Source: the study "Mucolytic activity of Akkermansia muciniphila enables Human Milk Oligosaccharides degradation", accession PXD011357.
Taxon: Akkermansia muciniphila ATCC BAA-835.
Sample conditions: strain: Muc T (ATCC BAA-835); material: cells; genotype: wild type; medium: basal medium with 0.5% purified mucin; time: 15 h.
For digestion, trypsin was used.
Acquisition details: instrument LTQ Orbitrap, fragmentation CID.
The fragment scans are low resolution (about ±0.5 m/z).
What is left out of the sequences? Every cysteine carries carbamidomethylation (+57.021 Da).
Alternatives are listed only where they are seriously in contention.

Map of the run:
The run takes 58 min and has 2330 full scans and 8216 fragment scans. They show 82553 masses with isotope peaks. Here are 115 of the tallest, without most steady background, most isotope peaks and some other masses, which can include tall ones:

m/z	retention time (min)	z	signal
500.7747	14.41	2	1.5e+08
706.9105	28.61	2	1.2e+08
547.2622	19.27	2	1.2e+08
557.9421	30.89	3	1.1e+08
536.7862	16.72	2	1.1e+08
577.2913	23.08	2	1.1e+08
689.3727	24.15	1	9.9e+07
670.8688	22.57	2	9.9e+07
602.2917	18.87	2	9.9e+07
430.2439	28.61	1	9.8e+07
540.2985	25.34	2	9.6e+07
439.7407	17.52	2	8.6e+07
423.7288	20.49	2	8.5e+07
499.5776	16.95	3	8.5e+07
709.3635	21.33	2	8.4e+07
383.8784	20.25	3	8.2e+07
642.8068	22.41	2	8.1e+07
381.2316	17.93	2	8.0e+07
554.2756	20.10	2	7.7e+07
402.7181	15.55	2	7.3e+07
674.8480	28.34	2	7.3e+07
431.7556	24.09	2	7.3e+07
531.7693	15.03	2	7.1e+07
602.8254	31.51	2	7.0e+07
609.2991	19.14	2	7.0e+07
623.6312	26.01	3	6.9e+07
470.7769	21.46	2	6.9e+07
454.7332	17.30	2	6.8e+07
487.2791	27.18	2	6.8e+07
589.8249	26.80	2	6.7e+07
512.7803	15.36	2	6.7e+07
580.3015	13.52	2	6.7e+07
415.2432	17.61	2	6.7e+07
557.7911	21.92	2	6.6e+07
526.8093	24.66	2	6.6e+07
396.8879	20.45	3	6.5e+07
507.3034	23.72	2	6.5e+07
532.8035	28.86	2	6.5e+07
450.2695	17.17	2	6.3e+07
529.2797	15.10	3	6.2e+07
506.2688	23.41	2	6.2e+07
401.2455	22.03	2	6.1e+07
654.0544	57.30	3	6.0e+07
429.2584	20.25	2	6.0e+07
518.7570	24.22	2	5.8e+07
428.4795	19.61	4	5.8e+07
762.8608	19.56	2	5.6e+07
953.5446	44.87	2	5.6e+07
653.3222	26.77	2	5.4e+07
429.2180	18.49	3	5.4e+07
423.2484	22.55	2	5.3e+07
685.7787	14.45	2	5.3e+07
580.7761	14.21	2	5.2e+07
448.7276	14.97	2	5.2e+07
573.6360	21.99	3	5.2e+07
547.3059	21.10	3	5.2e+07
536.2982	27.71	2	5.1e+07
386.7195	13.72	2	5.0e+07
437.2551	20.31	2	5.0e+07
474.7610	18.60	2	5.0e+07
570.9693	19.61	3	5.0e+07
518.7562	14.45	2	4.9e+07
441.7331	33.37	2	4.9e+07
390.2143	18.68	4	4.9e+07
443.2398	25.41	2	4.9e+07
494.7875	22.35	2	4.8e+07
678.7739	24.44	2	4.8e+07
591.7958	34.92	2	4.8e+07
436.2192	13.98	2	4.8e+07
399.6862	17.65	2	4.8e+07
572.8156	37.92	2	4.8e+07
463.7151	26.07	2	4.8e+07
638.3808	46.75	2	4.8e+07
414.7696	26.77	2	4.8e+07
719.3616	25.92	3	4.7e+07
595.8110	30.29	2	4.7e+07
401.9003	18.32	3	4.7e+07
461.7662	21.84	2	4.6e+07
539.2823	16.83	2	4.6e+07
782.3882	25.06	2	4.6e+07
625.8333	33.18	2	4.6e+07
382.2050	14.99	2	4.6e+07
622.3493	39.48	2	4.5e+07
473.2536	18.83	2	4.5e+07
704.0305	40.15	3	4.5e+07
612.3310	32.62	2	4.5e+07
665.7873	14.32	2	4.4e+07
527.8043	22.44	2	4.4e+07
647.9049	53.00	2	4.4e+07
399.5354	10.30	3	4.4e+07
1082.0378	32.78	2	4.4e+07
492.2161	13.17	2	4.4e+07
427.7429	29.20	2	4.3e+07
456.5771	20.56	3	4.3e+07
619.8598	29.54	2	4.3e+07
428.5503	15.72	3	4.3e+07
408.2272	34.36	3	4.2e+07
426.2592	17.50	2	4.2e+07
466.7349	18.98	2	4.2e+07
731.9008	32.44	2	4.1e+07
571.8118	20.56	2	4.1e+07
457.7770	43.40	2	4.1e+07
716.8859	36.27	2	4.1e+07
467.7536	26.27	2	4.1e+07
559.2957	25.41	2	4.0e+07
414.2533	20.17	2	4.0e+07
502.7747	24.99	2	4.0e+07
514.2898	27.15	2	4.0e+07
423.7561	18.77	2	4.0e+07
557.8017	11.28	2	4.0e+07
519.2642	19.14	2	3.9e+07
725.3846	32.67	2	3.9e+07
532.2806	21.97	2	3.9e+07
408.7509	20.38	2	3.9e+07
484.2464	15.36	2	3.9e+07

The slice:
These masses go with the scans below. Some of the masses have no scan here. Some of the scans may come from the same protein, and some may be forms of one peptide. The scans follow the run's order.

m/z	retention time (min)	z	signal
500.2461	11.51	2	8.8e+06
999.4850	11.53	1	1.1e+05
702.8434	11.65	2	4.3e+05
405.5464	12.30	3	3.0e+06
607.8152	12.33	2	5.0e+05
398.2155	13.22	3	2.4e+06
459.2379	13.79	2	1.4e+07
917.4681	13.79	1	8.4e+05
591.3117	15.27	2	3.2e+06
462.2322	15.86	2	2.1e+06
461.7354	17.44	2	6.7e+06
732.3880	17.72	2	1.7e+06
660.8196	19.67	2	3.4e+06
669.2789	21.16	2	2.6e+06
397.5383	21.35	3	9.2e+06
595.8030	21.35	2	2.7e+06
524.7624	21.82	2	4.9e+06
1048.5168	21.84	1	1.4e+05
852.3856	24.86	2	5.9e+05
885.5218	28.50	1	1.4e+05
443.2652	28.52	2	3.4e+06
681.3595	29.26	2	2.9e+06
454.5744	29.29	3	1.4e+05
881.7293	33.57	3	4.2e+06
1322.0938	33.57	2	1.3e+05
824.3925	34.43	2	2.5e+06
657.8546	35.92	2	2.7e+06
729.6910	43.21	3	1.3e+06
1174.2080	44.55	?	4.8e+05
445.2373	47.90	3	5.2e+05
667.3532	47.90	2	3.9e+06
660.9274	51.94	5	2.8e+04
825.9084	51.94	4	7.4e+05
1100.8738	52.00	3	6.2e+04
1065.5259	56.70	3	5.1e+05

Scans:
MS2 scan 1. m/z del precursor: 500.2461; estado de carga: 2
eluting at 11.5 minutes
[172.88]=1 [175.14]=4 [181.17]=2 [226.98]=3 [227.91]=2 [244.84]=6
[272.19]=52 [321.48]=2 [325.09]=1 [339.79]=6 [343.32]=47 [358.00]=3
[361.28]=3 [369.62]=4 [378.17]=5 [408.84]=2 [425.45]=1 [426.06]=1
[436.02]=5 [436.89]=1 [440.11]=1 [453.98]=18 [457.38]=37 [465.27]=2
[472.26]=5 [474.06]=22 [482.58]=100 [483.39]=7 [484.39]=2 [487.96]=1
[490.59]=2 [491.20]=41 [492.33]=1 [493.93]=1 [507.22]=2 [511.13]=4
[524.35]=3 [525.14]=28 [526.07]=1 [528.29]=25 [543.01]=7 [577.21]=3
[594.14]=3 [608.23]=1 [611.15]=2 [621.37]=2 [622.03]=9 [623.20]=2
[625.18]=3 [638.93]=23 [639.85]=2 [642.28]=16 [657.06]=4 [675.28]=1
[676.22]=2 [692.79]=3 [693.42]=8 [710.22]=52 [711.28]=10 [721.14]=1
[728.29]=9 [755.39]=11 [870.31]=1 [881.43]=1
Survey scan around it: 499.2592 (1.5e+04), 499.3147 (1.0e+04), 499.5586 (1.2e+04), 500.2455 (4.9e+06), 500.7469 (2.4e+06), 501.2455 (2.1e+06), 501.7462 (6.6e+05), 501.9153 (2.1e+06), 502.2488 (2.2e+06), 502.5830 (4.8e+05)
Identified fragments: y1 = 175.14 | y2 = 272.19 | y3 = 343.32 | y4 = 457.38 | y5 = 528.29 | y6 = 642.28 | y7 = 755.39 | y7²⁺ = 378.17 | b3 = 358.00 | b4 = 472.26 | b7 = 728.29 | b2-H2O = 226.98 | b4-H2O = 453.98 | b5-H2O = 525.14 | b7-H2O = 710.22 | precursor-H2O²⁺ = 491.20 | b5-H2O+i = 526.07
Possible identities:
1. EDLNANAPR	almost certain

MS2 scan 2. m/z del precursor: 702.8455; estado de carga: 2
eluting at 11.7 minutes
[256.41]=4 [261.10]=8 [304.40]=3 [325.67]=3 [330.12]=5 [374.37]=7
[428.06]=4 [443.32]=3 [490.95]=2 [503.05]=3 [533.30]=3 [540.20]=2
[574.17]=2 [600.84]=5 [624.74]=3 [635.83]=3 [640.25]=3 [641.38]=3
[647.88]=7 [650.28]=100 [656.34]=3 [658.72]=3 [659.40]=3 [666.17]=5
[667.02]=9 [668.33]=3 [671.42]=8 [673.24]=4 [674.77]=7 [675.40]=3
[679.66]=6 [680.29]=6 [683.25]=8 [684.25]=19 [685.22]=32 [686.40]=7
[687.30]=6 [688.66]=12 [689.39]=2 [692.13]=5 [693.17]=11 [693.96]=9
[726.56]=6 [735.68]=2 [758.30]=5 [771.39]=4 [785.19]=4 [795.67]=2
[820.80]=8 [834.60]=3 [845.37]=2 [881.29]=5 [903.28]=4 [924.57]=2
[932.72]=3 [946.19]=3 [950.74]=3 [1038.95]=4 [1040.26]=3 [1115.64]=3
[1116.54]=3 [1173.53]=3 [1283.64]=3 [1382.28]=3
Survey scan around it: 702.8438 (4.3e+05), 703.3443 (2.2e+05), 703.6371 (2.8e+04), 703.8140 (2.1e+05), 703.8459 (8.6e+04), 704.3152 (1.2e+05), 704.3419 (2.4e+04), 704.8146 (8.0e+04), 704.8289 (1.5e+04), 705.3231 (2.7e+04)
Identified fragments: -
Possible identities: no confident match

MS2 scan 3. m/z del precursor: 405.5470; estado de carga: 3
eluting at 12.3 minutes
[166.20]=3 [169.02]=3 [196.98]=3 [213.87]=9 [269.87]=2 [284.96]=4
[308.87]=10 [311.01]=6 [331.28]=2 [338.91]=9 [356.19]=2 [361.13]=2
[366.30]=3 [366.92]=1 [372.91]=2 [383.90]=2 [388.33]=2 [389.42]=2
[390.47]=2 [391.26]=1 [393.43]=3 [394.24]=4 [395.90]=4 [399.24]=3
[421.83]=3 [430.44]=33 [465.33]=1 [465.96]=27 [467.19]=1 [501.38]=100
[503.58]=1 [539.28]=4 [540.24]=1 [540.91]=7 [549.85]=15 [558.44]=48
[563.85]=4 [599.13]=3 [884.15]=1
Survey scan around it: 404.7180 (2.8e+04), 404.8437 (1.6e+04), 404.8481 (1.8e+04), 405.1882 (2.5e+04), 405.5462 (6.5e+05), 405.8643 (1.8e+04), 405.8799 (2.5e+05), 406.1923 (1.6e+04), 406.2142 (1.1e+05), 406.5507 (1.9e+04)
Identified fragments: y2²⁺ = 166.20 | y5²⁺ = 308.87 | y6²⁺ = 366.30 | y7²⁺ = 430.44 | y8³⁺ = 311.01 | y9²⁺ = 501.38 | y10²⁺ = 558.44 | b2 = 213.87 | b3 = 284.96 | b6 = 599.13 | b2-NH3 = 196.98 | b4-NH3 = 338.91 | y8²⁺ or b5-H2O = 465.96
Possible identities:
1. VNAAQDLGDRR	almost certain

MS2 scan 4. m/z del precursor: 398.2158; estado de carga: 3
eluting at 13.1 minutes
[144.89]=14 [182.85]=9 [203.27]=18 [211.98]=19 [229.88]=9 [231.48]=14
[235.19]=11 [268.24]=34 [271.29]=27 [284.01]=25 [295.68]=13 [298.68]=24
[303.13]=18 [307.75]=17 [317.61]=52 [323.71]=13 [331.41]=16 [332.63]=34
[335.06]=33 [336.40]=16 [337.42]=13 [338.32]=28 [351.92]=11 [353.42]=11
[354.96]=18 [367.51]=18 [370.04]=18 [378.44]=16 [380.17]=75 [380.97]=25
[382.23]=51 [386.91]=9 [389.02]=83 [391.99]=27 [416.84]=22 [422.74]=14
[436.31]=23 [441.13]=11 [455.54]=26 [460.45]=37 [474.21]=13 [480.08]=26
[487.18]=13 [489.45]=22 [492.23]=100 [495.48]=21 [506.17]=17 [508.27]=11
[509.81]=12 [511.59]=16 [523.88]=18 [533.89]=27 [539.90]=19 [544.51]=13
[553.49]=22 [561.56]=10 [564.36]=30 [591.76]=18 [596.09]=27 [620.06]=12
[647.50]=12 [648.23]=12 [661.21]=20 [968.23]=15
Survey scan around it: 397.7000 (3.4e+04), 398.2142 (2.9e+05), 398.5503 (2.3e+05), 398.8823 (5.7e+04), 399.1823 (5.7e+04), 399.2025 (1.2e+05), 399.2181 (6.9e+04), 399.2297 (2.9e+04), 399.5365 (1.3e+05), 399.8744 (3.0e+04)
Identified fragments: -
Possible identities: not identified

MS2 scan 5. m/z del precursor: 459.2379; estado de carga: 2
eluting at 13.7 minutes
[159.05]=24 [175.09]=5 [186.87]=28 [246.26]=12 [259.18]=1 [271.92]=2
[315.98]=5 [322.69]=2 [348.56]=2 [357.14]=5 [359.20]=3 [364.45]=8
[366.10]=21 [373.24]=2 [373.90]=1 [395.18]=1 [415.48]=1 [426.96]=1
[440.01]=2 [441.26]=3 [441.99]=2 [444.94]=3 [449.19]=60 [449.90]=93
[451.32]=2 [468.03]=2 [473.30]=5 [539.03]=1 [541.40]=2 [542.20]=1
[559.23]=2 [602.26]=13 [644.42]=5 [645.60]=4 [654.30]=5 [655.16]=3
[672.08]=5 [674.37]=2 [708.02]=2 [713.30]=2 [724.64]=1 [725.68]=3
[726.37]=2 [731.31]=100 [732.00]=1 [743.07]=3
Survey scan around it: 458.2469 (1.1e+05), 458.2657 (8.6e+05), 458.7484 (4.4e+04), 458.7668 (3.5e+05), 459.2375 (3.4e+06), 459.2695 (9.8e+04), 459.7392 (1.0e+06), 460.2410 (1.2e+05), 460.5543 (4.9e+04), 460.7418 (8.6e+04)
Identified fragments: y1 = 175.09 | y2 = 246.26 | y3 = 359.20 | y4 = 473.30 | y5 = 602.26 | y6 = 731.31 | y6²⁺ = 366.10 | b2 = 186.87 | b3 = 315.98 | b4 = 444.94 | b5 = 559.23 | b6 = 672.08 | y6-H2O = 713.30 | b6-H2O = 654.30 | a2 = 159.05 | precursor-H2O²⁺ = 449.90
Possible identities:
1. SVEENLAR	almost certain

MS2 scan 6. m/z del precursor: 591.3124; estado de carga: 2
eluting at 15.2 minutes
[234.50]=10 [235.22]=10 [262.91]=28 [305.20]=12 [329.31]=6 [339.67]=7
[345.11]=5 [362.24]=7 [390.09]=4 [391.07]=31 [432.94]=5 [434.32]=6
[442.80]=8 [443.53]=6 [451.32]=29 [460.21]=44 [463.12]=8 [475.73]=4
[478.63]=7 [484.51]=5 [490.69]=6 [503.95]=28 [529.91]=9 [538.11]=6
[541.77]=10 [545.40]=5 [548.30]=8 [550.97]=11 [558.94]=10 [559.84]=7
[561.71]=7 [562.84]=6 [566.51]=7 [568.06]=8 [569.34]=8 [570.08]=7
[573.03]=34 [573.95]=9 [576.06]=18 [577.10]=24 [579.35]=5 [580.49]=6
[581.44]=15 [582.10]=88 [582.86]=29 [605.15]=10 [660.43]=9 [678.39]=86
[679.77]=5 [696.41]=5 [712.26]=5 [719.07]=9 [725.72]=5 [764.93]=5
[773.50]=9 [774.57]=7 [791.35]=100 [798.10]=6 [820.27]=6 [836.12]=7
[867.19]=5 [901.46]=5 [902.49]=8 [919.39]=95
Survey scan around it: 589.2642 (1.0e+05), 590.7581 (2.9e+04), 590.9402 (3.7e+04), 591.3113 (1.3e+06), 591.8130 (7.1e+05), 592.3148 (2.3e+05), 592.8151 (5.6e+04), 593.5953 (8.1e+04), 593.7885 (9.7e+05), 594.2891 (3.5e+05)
Identified fragments: y3 = 305.20 | y4 = 362.24 | y5 = 463.12 | y6 = 577.10 | y7 = 678.39 | y8 = 791.35 | y9 = 919.39 | y9²⁺ = 460.21 | y10²⁺ = 541.77 | b2 = 262.91 | b3 = 391.07 | b4 = 503.95 | b5 = 605.15 | b6 = 719.07 | b7 = 820.27 | y4-NH3 = 345.11 | y9-H2O = 901.46 | y9-H2O²⁺ = 451.32 | precursor-H2O²⁺ = 582.10
Possible identities:
1. VYQITNTGGTK	almost certain

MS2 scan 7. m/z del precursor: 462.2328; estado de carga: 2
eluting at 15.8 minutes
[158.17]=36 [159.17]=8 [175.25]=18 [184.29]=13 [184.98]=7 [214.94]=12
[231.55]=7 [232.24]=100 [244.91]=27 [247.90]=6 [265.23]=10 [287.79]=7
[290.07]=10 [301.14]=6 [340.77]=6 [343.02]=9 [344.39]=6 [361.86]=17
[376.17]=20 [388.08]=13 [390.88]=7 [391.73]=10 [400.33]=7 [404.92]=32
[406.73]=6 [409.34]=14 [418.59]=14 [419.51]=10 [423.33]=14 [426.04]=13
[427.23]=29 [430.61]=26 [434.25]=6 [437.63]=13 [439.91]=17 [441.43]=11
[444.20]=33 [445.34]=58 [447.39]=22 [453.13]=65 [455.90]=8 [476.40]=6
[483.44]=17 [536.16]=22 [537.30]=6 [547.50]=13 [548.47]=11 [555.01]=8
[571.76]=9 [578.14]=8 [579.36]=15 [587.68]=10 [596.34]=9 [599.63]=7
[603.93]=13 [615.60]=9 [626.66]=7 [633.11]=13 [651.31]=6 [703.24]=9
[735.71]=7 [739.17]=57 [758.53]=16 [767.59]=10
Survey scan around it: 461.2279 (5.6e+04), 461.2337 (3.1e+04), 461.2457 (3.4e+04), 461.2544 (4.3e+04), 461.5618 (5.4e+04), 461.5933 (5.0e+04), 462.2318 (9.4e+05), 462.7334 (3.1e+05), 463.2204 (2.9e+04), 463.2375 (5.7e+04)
Identified fragments: y1 = 175.25 | y3 = 376.17 | y6 = 739.17 | b2 = 184.98 | precursor-H2O²⁺ = 453.13
Possible identities:
1. LADTFNSR	more likely than not

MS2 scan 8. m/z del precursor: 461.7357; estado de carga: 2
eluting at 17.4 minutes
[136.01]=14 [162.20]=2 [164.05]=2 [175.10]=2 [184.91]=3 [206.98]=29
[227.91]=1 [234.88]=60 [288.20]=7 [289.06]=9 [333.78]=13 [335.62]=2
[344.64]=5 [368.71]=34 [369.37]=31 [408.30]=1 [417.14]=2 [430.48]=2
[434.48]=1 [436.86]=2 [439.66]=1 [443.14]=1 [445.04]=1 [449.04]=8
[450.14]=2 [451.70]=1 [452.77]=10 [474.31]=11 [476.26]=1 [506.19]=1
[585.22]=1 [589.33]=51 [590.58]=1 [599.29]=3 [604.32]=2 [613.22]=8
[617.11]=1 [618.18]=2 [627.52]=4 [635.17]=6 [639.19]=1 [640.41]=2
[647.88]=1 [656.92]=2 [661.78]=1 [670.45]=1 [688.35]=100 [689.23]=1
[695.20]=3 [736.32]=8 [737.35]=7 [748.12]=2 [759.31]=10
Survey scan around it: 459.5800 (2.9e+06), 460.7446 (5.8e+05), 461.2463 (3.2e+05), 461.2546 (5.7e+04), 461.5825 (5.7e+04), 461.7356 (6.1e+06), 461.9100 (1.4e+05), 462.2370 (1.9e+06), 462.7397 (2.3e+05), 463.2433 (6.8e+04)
Identified fragments: y1 = 175.10 | y2 = 288.20 | y4 = 474.31 | y5 = 589.33 | y6 = 688.35 | y6²⁺ = 344.64 | y7 = 759.31 | b2 = 234.88 | b4 = 449.04 | b6 = 635.17 | a2 = 206.98 | precursor-H2O²⁺ = 452.77 | b4+i = 450.14 | y6+i = 689.23
Possible identities:
1. YAVDGEIR	almost certain

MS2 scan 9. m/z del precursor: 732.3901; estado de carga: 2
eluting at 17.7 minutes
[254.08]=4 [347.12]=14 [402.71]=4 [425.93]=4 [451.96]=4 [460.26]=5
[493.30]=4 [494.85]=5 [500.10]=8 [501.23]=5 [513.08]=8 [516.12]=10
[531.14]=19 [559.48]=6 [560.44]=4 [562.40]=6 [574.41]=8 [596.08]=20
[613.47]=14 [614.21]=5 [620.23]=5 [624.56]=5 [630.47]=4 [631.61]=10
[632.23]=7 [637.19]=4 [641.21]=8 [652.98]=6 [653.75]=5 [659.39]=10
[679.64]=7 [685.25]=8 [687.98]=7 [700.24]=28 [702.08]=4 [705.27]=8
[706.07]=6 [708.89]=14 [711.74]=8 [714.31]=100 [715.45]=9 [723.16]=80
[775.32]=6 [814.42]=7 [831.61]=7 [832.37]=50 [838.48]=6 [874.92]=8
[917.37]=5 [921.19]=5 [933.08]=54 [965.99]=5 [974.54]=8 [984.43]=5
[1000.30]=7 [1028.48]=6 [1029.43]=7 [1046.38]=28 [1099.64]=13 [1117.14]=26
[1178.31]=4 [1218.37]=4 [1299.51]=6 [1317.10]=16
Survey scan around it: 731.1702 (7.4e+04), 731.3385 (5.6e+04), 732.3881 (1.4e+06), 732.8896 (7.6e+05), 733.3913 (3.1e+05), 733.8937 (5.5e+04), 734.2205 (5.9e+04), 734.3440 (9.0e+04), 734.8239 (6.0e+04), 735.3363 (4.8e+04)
Identified fragments: y3 = 347.12 | y8 = 832.37 | y9 = 933.08 | y10 = 1046.38 | y11²⁺ = 574.41 | b6 = 531.14 | b7 = 632.23 | b13 = 1218.37 | y8-H2O = 814.42 | y10-H2O = 1028.48 | y10-NH3 = 1029.43 | y13-H2O²⁺ = 659.39 | b6-H2O = 513.08 | b7-H2O = 614.21 | b11-H2O = 1000.30 | b14-H2O = 1299.51 | precursor-H2O²⁺ = 723.16
Possible identities:
1. GASTTLTGNTNVTVK	almost certain

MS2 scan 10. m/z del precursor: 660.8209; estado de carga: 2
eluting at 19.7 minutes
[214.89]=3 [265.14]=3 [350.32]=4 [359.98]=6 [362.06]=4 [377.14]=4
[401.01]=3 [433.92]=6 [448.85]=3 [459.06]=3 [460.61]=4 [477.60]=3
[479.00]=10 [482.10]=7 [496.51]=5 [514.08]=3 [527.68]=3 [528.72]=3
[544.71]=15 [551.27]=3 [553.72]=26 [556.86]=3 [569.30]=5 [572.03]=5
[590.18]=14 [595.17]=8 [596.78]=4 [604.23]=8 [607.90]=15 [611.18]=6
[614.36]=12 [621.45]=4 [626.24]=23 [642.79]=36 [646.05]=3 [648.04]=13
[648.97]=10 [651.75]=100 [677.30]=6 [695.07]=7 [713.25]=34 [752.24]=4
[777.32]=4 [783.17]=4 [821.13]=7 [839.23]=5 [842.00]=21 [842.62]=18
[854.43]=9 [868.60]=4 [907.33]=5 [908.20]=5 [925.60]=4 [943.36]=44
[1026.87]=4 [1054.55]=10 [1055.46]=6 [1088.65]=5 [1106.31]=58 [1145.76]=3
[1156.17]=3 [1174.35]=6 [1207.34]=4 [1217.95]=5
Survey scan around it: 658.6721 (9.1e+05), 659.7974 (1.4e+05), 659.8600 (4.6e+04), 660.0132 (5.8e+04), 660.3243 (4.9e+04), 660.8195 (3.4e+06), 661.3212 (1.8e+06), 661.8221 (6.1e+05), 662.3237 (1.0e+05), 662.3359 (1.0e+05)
Identified fragments: y4 = 482.10 | y5 = 569.30 | y6 = 626.24 | y7 = 713.25 | y8 = 842.00 | y9 = 943.36 | y10 = 1106.31 | y10²⁺ = 553.72 | y11 = 1207.34 | y11²⁺ = 604.23 | b2 = 214.89 | b4 = 479.00 | b5 = 607.90 | b7 = 752.24 | b8 = 839.23 | b11 = 1174.35 | y3-H2O = 377.14 | y5-H2O = 551.27 | y10-H2O²⁺ = 544.71 | y11-H2O²⁺ = 595.17 | b3-H2O = 359.98 | b5-H2O = 590.18 | b6-H2O = 677.30 | b8-H2O = 821.13 | precursor-H2O²⁺ = 651.75
Possible identities:
1. LTYTESGSSFTK	almost certain

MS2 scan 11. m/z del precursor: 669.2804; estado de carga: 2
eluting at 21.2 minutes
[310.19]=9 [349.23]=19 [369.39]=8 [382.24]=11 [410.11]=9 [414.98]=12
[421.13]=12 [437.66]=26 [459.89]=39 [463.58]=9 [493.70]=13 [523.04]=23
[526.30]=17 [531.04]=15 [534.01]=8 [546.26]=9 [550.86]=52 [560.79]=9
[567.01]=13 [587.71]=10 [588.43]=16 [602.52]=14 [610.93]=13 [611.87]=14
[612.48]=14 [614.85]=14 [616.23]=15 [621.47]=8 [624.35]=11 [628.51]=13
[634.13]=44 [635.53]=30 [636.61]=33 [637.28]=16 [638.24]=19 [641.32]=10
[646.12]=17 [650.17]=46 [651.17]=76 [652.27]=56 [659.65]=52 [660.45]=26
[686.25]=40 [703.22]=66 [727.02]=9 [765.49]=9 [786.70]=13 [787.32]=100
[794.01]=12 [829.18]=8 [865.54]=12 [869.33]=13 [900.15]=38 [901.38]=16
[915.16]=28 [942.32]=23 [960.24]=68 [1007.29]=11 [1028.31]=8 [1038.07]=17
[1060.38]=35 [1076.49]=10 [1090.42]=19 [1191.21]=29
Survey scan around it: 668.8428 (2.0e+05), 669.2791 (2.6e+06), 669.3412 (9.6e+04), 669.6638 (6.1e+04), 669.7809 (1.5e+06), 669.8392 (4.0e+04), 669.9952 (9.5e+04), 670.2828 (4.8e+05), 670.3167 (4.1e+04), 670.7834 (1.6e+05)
Identified fragments: y2 = 310.19 | y4 = 526.30 | y5 = 686.25 | y6 = 787.32 | y7 = 900.15 | y8 = 1060.38 | b5 = 550.86 | b9 = 1028.31 | b10 = 1191.21 | b5-NH3 = 534.01 | b6-H2O = 634.13 | a4 = 410.11
Possible identities:
1. GGYCITCTDYK	almost certain

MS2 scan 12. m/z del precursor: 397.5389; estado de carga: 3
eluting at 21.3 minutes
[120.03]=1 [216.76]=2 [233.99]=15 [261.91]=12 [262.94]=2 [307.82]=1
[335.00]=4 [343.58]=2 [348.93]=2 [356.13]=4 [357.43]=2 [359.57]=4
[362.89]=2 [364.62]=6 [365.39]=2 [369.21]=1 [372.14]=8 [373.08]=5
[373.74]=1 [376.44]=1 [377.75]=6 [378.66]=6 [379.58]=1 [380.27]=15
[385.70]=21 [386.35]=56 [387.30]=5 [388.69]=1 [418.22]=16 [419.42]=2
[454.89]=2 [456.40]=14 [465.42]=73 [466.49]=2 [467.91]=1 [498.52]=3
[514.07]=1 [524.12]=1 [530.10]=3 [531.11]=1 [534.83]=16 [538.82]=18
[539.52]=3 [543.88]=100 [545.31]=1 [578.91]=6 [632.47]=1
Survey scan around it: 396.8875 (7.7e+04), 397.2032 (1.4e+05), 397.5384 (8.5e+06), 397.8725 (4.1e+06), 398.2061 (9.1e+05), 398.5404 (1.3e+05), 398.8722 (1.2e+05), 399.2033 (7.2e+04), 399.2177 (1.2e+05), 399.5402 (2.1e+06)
Identified fragments: y4 = 418.22 | y7²⁺ = 385.70 | y8²⁺ = 465.42 | y9²⁺ = 538.82 | b2 = 261.91 | y8-H2O²⁺ = 456.40 | a2 = 233.99
Possible identities:
1. NFCHTIGITK	almost certain

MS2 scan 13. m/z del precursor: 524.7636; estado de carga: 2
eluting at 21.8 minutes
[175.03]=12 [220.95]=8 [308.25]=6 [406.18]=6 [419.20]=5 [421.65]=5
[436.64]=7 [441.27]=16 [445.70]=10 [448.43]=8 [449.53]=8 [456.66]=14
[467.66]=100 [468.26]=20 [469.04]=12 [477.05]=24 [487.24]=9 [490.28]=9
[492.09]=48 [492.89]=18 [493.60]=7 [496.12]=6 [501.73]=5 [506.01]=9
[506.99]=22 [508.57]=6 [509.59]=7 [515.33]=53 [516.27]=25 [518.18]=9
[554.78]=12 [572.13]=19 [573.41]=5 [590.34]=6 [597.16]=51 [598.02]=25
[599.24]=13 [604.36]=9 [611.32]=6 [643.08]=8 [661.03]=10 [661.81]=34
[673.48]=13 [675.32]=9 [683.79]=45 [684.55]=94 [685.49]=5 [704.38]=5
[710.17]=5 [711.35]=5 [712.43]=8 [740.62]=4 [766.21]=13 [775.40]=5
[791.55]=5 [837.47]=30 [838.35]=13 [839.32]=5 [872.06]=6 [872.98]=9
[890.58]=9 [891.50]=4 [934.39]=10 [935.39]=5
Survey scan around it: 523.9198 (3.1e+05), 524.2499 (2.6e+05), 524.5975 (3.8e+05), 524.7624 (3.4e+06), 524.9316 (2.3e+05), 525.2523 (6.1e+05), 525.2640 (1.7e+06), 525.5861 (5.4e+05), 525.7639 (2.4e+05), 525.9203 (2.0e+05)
Identified fragments: y1 = 175.03 | y4 = 406.18 | y5 = 477.05 | y6 = 590.34 | y7 = 704.38 | y8 = 890.58 | y8²⁺ = 445.70 | y9²⁺ = 496.12 | b5 = 572.13 | b6 = 643.08 | b4-H2O = 441.27 | b7-H2O = 712.43 | precursor-H2O²⁺ = 515.33 | y8+i = 891.50
Possible identities:
1. GTWNIASGSR	almost certain

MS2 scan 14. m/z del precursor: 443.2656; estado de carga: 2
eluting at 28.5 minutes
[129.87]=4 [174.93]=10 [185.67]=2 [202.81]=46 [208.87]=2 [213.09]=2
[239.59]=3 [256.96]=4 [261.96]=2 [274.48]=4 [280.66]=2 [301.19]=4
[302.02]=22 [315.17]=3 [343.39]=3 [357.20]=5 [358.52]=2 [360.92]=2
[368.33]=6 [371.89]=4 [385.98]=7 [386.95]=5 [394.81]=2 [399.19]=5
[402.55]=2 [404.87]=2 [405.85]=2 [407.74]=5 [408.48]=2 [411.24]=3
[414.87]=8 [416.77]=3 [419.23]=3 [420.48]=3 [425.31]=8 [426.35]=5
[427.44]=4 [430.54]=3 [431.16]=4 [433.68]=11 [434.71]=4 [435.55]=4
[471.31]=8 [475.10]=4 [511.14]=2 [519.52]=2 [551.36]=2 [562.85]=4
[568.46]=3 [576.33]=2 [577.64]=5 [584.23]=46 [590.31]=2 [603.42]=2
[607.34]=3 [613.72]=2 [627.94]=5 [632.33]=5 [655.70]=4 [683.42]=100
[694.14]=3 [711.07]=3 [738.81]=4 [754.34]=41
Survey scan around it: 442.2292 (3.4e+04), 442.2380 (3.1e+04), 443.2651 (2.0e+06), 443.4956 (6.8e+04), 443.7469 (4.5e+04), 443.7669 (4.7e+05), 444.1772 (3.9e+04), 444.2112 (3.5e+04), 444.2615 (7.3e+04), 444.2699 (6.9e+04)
Identified fragments: y3 = 357.20 | y5 = 584.23 | y6 = 683.42 | y7 = 754.34 | b2 = 202.81 | b3 = 302.02 | b4 = 414.87 | b5-H2O = 511.14 | a2 = 174.93
Possible identities:
1. MAVLNPLK	almost certain

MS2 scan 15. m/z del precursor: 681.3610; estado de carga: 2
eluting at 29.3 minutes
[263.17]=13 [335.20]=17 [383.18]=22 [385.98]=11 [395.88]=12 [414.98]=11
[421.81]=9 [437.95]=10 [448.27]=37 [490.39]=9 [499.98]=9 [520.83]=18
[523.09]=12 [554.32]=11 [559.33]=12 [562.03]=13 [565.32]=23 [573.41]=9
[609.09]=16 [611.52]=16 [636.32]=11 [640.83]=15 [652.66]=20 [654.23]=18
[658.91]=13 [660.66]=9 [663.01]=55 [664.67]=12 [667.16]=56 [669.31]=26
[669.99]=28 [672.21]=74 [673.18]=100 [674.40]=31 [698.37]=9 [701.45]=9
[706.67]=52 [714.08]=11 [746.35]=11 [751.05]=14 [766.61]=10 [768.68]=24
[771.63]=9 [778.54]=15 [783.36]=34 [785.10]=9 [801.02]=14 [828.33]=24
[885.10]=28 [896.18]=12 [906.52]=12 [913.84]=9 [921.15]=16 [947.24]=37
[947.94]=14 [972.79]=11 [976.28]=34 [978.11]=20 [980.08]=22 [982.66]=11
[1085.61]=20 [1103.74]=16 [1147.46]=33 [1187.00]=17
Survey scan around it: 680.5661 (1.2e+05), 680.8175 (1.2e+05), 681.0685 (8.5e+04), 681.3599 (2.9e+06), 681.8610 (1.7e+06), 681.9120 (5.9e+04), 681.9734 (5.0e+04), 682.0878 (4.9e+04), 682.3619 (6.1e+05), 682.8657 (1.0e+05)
Identified fragments: y2 = 335.20 | y3 = 448.27 | y8 = 947.24 | y10 = 1147.46 | b6 = 573.41 | b8-H2O = 783.36 | precursor-H2O²⁺ = 672.21 | precursor-NH3²⁺ = 673.18
Possible identities:
1. ITAEGTDLIICR	almost certain

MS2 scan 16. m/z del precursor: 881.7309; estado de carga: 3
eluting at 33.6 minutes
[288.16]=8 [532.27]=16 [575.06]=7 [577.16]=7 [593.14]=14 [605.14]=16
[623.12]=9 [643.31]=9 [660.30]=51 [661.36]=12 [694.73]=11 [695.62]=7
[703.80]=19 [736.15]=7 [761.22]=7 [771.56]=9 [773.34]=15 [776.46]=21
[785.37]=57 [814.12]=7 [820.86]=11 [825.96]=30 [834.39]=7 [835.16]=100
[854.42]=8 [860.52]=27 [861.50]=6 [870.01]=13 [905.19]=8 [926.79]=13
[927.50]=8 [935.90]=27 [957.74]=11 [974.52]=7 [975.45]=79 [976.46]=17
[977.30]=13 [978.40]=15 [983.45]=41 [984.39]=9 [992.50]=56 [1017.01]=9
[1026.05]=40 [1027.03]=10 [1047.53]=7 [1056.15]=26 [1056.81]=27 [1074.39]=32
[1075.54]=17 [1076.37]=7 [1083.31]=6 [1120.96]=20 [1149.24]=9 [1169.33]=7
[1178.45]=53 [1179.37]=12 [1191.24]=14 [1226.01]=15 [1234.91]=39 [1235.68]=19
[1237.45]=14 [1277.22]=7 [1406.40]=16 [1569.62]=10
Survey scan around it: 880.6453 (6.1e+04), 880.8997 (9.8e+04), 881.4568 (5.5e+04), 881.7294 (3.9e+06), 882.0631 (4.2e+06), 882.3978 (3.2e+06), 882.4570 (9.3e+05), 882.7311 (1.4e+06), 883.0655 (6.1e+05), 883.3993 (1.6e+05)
Identified fragments: y2 = 288.16 | y4 = 532.27 | y5 = 660.30 | y6 = 773.34 | y7 = 860.52 | y8 = 975.45 | y9 = 1074.39 | y10 = 1237.45 | y14²⁺ = 870.01 | y15³⁺ = 623.12 | y17²⁺ = 1026.05 | y18²⁺ = 1083.31 | y20²⁺ = 1191.24 | b5 = 593.14 | b8 = 905.19 | b10 = 1149.24 | b12 = 1406.40 | b12²⁺ = 703.80 | b13 = 1569.62 | b13²⁺ = 785.37 | b14²⁺ = 835.16 | b16²⁺ = 935.90 | b17²⁺ = 992.50 | b18²⁺ = 1056.81 | b19²⁺ = 1120.96 | b20²⁺ = 1178.45 | b21²⁺ = 1234.91 | y5-NH3 = 643.31 | y17-H2O²⁺ = 1017.01 | b12-H2O²⁺ = 694.73 | b13-H2O²⁺ = 776.46 | b14-H2O²⁺ = 825.96 | b16-H2O²⁺ = 926.79 | b17-H2O²⁺ = 983.45 | b18-H2O²⁺ = 1047.53 | b20-H2O²⁺ = 1169.33 | b21-H2O²⁺ = 1226.01 | y5+i = 661.36 | y7+i = 861.50 | y8+i = 976.46 | y9+i = 1075.54
Possible identities:
1. FDDTNPSKEDQEYVDSIQEDIR	almost certain

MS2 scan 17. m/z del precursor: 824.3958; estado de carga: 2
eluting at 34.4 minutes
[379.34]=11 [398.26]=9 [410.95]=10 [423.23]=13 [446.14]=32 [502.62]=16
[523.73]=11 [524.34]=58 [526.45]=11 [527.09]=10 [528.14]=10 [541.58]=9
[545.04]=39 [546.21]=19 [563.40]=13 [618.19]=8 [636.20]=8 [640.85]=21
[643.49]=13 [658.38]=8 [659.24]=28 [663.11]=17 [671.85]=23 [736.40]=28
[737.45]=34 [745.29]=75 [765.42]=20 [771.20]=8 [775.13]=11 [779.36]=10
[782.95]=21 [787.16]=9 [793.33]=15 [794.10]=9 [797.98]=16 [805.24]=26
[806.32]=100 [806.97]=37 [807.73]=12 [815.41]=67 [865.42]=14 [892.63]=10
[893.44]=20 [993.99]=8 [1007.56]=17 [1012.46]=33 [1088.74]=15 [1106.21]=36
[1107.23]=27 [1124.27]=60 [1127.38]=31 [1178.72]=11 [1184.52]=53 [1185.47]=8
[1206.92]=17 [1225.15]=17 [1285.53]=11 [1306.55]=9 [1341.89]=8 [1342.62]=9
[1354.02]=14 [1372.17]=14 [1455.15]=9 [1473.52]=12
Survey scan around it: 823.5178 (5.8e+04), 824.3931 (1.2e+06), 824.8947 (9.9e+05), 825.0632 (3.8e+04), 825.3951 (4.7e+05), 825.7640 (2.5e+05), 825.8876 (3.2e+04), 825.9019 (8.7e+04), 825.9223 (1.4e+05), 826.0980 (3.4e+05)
Identified fragments: y3 = 423.23 | y4 = 524.34 | y6 = 737.45 | y7 = 865.42 | y8 = 1012.46 | y9 = 1127.38 | y10 = 1184.52 | y11 = 1285.53 | y11²⁺ = 643.49 | y12 = 1342.62 | y12²⁺ = 671.85 | y13²⁺ = 745.29 | b7 = 636.20 | b11 = 1124.27 | b14 = 1473.52 | b5-H2O = 446.14 | b7-H2O = 618.19 | precursor-H2O²⁺ = 815.41 | y10+i = 1185.47
Possible identities:
1. GTFGTGDFQNVTFTR	almost certain

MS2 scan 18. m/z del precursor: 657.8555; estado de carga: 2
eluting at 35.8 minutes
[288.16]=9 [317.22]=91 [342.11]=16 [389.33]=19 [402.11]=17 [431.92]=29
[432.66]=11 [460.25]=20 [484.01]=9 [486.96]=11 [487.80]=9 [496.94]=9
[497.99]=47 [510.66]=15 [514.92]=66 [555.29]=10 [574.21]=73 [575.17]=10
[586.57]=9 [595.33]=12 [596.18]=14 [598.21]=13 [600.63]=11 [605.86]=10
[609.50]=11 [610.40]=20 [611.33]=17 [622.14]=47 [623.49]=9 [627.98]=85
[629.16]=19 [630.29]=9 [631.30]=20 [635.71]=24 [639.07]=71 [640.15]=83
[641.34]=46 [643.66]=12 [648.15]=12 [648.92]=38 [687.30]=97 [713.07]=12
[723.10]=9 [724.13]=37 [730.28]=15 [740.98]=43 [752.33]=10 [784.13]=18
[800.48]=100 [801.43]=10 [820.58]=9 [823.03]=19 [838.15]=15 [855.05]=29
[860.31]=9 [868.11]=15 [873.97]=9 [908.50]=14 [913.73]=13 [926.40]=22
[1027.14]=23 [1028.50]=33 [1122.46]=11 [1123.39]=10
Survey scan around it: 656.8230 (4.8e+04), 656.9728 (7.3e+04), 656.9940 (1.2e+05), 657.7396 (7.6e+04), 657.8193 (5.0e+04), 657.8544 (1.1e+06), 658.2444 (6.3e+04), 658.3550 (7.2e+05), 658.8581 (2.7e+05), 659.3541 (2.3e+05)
Identified fragments: y2 = 288.16 | y3 = 389.33 | y4 = 460.25 | y5 = 574.21 | y6 = 687.30 | y7 = 800.48 | y9 = 1028.50 | b4 = 402.11 | b6 = 627.98 | b9 = 926.40 | b5-NH3 = 497.99 | b11-H2O = 1122.46 | y9²⁺ or b5 = 514.92 | precursor-H2O²⁺ = 648.92 | y5+i = 575.17 | b6+i = 629.16 | y7+i = 801.43 | b11-H2O+i = 1123.39
Possible identities:
1. DGNDILLNATLR	almost certain

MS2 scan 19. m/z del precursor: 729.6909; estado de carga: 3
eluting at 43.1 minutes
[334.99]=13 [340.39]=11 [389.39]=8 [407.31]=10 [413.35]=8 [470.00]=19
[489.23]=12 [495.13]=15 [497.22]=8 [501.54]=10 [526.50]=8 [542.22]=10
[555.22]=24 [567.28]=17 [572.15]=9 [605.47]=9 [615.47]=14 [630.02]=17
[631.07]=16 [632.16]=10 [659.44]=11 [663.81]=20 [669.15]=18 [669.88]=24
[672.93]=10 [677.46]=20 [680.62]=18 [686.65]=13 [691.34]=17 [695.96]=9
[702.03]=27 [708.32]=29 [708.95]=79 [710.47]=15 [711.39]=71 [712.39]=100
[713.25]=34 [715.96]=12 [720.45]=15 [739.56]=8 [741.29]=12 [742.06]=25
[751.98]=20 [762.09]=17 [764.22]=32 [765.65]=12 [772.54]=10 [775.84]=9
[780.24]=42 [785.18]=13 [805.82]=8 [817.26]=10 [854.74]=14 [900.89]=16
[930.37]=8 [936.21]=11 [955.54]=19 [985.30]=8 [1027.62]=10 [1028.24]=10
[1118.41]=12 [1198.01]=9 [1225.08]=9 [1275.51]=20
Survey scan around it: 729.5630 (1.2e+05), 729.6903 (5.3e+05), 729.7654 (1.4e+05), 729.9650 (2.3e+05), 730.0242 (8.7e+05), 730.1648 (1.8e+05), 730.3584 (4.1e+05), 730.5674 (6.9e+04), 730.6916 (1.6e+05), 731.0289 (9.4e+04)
Identified fragments: -
Possible identities: none found

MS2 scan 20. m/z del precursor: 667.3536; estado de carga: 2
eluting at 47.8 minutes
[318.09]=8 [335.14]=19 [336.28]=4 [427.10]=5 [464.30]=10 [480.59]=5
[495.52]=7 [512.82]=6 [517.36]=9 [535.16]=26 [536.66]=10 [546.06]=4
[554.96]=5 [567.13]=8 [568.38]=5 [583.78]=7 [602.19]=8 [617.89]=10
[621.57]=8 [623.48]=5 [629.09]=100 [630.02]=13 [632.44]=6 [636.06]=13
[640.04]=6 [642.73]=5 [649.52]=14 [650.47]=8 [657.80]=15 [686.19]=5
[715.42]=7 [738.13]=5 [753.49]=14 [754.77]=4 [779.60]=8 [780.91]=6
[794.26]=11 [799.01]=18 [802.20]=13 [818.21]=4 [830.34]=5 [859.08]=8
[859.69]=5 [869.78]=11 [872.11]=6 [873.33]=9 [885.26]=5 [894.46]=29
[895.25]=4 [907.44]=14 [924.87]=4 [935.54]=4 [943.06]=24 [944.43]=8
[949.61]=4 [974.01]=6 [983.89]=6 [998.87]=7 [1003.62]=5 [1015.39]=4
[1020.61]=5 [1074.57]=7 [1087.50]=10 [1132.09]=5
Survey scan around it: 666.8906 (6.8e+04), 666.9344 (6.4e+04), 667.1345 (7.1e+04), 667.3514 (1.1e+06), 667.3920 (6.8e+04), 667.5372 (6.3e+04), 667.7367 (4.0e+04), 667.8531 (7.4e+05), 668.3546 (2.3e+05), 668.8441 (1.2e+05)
Identified fragments: y2 = 335.14 | y3 = 464.30 | y4 = 535.16 | y6 = 779.60 | y7 = 907.44 | y8 = 1020.61 | y10²⁺ = 617.89 | y2-NH3 = 318.09 | y4-H2O = 517.36
Possible identities:
1. VTLLQLMAECR	almost certain

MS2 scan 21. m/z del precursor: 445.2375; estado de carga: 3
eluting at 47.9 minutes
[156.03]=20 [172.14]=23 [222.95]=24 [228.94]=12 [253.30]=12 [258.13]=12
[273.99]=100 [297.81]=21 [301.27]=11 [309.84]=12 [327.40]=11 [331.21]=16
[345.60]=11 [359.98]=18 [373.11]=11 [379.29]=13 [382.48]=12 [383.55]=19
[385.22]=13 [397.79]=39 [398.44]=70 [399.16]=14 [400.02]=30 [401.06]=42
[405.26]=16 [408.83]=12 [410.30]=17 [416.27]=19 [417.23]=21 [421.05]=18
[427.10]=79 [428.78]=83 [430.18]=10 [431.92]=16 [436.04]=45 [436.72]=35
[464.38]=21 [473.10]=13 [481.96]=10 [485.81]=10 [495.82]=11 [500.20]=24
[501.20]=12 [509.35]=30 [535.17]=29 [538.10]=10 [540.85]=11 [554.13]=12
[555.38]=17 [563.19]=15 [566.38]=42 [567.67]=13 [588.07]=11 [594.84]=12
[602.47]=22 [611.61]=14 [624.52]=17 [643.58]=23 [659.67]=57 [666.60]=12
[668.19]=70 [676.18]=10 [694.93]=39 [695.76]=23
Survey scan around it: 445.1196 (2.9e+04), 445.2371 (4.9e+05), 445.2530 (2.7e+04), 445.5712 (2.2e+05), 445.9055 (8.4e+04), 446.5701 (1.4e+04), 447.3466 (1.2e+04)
Identified fragments: y4 = 535.17 | b4 = 427.10 | b5 = 555.38 | b6 = 668.19 | b8²⁺ = 436.04 | b9²⁺ = 500.20
Possible identities:
1. VTLLQLMAECR	highly likely

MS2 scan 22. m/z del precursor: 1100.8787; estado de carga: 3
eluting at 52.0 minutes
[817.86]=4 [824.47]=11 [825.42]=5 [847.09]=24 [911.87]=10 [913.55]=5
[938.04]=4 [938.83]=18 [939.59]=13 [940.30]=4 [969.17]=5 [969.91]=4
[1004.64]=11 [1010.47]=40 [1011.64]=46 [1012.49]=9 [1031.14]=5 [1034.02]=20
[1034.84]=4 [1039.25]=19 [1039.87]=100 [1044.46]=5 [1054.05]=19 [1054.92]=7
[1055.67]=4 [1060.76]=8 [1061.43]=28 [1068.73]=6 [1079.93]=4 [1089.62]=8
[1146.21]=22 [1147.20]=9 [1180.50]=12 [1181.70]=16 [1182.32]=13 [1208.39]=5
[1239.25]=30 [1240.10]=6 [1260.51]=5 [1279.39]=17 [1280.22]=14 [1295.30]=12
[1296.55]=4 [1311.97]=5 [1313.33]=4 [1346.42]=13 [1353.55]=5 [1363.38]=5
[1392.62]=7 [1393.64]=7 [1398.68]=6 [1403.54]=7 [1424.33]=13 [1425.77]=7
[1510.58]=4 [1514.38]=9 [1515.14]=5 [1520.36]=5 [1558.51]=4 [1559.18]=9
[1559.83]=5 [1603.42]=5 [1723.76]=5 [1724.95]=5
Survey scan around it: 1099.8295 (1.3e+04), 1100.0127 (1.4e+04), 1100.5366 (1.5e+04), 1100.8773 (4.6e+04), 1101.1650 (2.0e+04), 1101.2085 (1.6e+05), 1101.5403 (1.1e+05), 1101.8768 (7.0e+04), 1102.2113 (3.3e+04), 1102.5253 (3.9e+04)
Identified fragments: y7 = 824.47 | y9 = 1010.47 | y11 = 1180.50 | y16 = 1723.76 | y19²⁺ = 1011.64 | y22²⁺ = 1182.32 | y25²⁺ = 1346.42 | y29²⁺ = 1559.18 | y29³⁺ = 1039.87 | b12 = 1279.39 | b13 = 1392.62 | b16²⁺ = 847.09 | b18²⁺ = 938.83 | b20²⁺ = 1061.43 | b22²⁺ = 1146.21 | b23²⁺ = 1181.70 | b24²⁺ = 1239.25 | b26²⁺ = 1363.38 | b27²⁺ = 1398.68 | b29²⁺ = 1520.36 | b15-H2O = 1559.83 | y7+i = 825.42 | b12+i = 1280.22 | b13+i = 1393.64 | y16+i = 1724.95
Possible identities:
1. ALPNVDATRPEDLGKDAIEDAVADFTANESR	almost certain

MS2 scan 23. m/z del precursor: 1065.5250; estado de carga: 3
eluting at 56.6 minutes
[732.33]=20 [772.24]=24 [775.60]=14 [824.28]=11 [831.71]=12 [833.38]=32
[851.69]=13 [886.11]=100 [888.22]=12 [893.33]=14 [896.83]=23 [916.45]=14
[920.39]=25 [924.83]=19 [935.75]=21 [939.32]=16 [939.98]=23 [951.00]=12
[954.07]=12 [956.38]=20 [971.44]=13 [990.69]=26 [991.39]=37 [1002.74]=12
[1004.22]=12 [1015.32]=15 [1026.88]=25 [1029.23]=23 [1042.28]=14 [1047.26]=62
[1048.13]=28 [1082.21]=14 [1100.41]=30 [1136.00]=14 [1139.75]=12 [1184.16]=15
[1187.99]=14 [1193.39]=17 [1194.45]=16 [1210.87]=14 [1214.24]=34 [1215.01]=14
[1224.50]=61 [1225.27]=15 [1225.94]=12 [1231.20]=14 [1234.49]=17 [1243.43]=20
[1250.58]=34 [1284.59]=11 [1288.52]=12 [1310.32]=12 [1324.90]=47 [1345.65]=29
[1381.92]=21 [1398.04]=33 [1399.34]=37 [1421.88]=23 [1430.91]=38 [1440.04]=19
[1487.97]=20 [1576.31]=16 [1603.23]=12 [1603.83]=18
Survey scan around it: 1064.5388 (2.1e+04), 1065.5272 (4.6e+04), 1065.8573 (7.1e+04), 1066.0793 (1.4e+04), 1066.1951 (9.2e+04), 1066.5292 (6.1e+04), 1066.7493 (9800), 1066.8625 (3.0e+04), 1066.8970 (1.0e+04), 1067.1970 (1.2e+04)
Identified fragments: y9 = 916.45 | y11 = 1100.41 | y12 = 1214.24 | y13 = 1345.65 | y18²⁺ = 924.83 | b18²⁺ = 991.39 | b21²⁺ = 1139.75 | b25²⁺ = 1324.90 | y24²⁺ or b23-H2O²⁺ = 1231.20
Possible identities:
1. LFTEENPDAAEEGFLSVMNPSSLAVITNAK	about even
2. LFTEENPDAAEEGFLSVMNPGSLTVITNAK	less likely
Different peptides fit this precursor.

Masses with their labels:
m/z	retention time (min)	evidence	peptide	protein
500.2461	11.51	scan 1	EDLNANAPR	glnS
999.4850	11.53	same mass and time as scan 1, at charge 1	EDLNANAPR	glnS
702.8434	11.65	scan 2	unknown	-
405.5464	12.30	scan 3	VNAAQDLGDRR	Outer membrane autotransporter barrel domain protein (B2UQY0)
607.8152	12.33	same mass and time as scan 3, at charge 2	VNAAQDLGDRR	Outer membrane autotransporter barrel domain protein (B2UQY0)
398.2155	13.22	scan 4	unknown	-
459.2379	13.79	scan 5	SVEENLAR	glnS
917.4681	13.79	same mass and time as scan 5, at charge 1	SVEENLAR	glnS
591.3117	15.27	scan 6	VYQITNTGGTK	Outer membrane autotransporter barrel domain protein (B2UQY0)
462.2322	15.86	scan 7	LADTFNSR (uncertain)	a variant or close relative of Outer membrane autotransporter barrel domain protein (B2UQY0), if the peptide is right
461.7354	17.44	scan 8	YAVDGEIR	glnS
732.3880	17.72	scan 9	GASTTLTGNTNVTVK	Outer membrane autotransporter barrel domain protein (B2UQY0)
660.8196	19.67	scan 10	LTYTESGSSFTK	Outer membrane autotransporter barrel domain protein (B2UQY0)
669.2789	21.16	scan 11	GGYCITCTDYK	glnS
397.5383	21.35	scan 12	NFCHTIGITK	glnS
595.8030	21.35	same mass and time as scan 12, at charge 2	NFCHTIGITK	glnS
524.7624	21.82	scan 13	GTWNIASGSR	Outer membrane autotransporter barrel domain protein (B2UQY0)
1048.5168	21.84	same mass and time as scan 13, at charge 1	GTWNIASGSR	Outer membrane autotransporter barrel domain protein (B2UQY0)
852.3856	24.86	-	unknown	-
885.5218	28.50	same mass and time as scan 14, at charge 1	MAVLNPLK	glnS
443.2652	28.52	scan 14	MAVLNPLK	glnS
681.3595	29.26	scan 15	ITAEGTDLIICR	gcvT
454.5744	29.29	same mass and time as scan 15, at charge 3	ITAEGTDLIICR	gcvT
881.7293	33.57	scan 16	FDDTNPSKEDQEYVDSIQEDIR	glnS
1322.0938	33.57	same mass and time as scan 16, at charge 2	FDDTNPSKEDQEYVDSIQEDIR	glnS
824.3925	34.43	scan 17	GTFGTGDFQNVTFTR	Outer membrane autotransporter barrel domain protein (B2UQY0)
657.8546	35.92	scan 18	DGNDILLNATLR	Outer membrane autotransporter barrel domain protein (B2UQY0)
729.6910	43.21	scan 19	unknown	-
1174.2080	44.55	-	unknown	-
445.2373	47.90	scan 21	VTLLQLMAECR	MotA/TolQ/ExbB proton channel (B2UP16)
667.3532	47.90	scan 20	VTLLQLMAECR	MotA/TolQ/ExbB proton channel (B2UP16)
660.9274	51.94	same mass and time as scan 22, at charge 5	ALPNVDATRPEDLGKDAIEDAVADFTANESR	MotA/TolQ/ExbB proton channel (B2UP16)
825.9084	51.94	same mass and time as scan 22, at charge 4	ALPNVDATRPEDLGKDAIEDAVADFTANESR	MotA/TolQ/ExbB proton channel (B2UP16)
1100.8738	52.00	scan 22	ALPNVDATRPEDLGKDAIEDAVADFTANESR	MotA/TolQ/ExbB proton channel (B2UP16)
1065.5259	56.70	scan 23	LFTEENPDAAEEGFLSVMNPSSLAVITNAK (uncertain)	glnS, if the peptide is right

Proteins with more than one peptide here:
- Scans 1, 5, 8, 11, 12, 14 and 16: 7 peptides of Glutamine--tRNA ligase (glnS, B2UNE7). These scans cover residues 67-88, 151-158, 310-319, 335-343, 345-352, 416-426 and 466-473 of its 559 residues. Scan 23 may belong here too.
- Scans 3, 6, 9, 10, 13, 17 and 18: 7 peptides of Outer membrane autotransporter barrel domain protein (Amuc_1039, B2UQY0). These scans cover residues 318-329, 441-451, 528-542, 806-820, 891-900, 1470-1481 and 1787-1797 of its 1865 residues. Scan 7 may belong here too.
- Scans 20, 21 and 22: 2 peptides of MotA/TolQ/ExbB proton channel (Amuc_0548, B2UP16). These scans cover residues 87-97 and 119-149 of its 263 residues.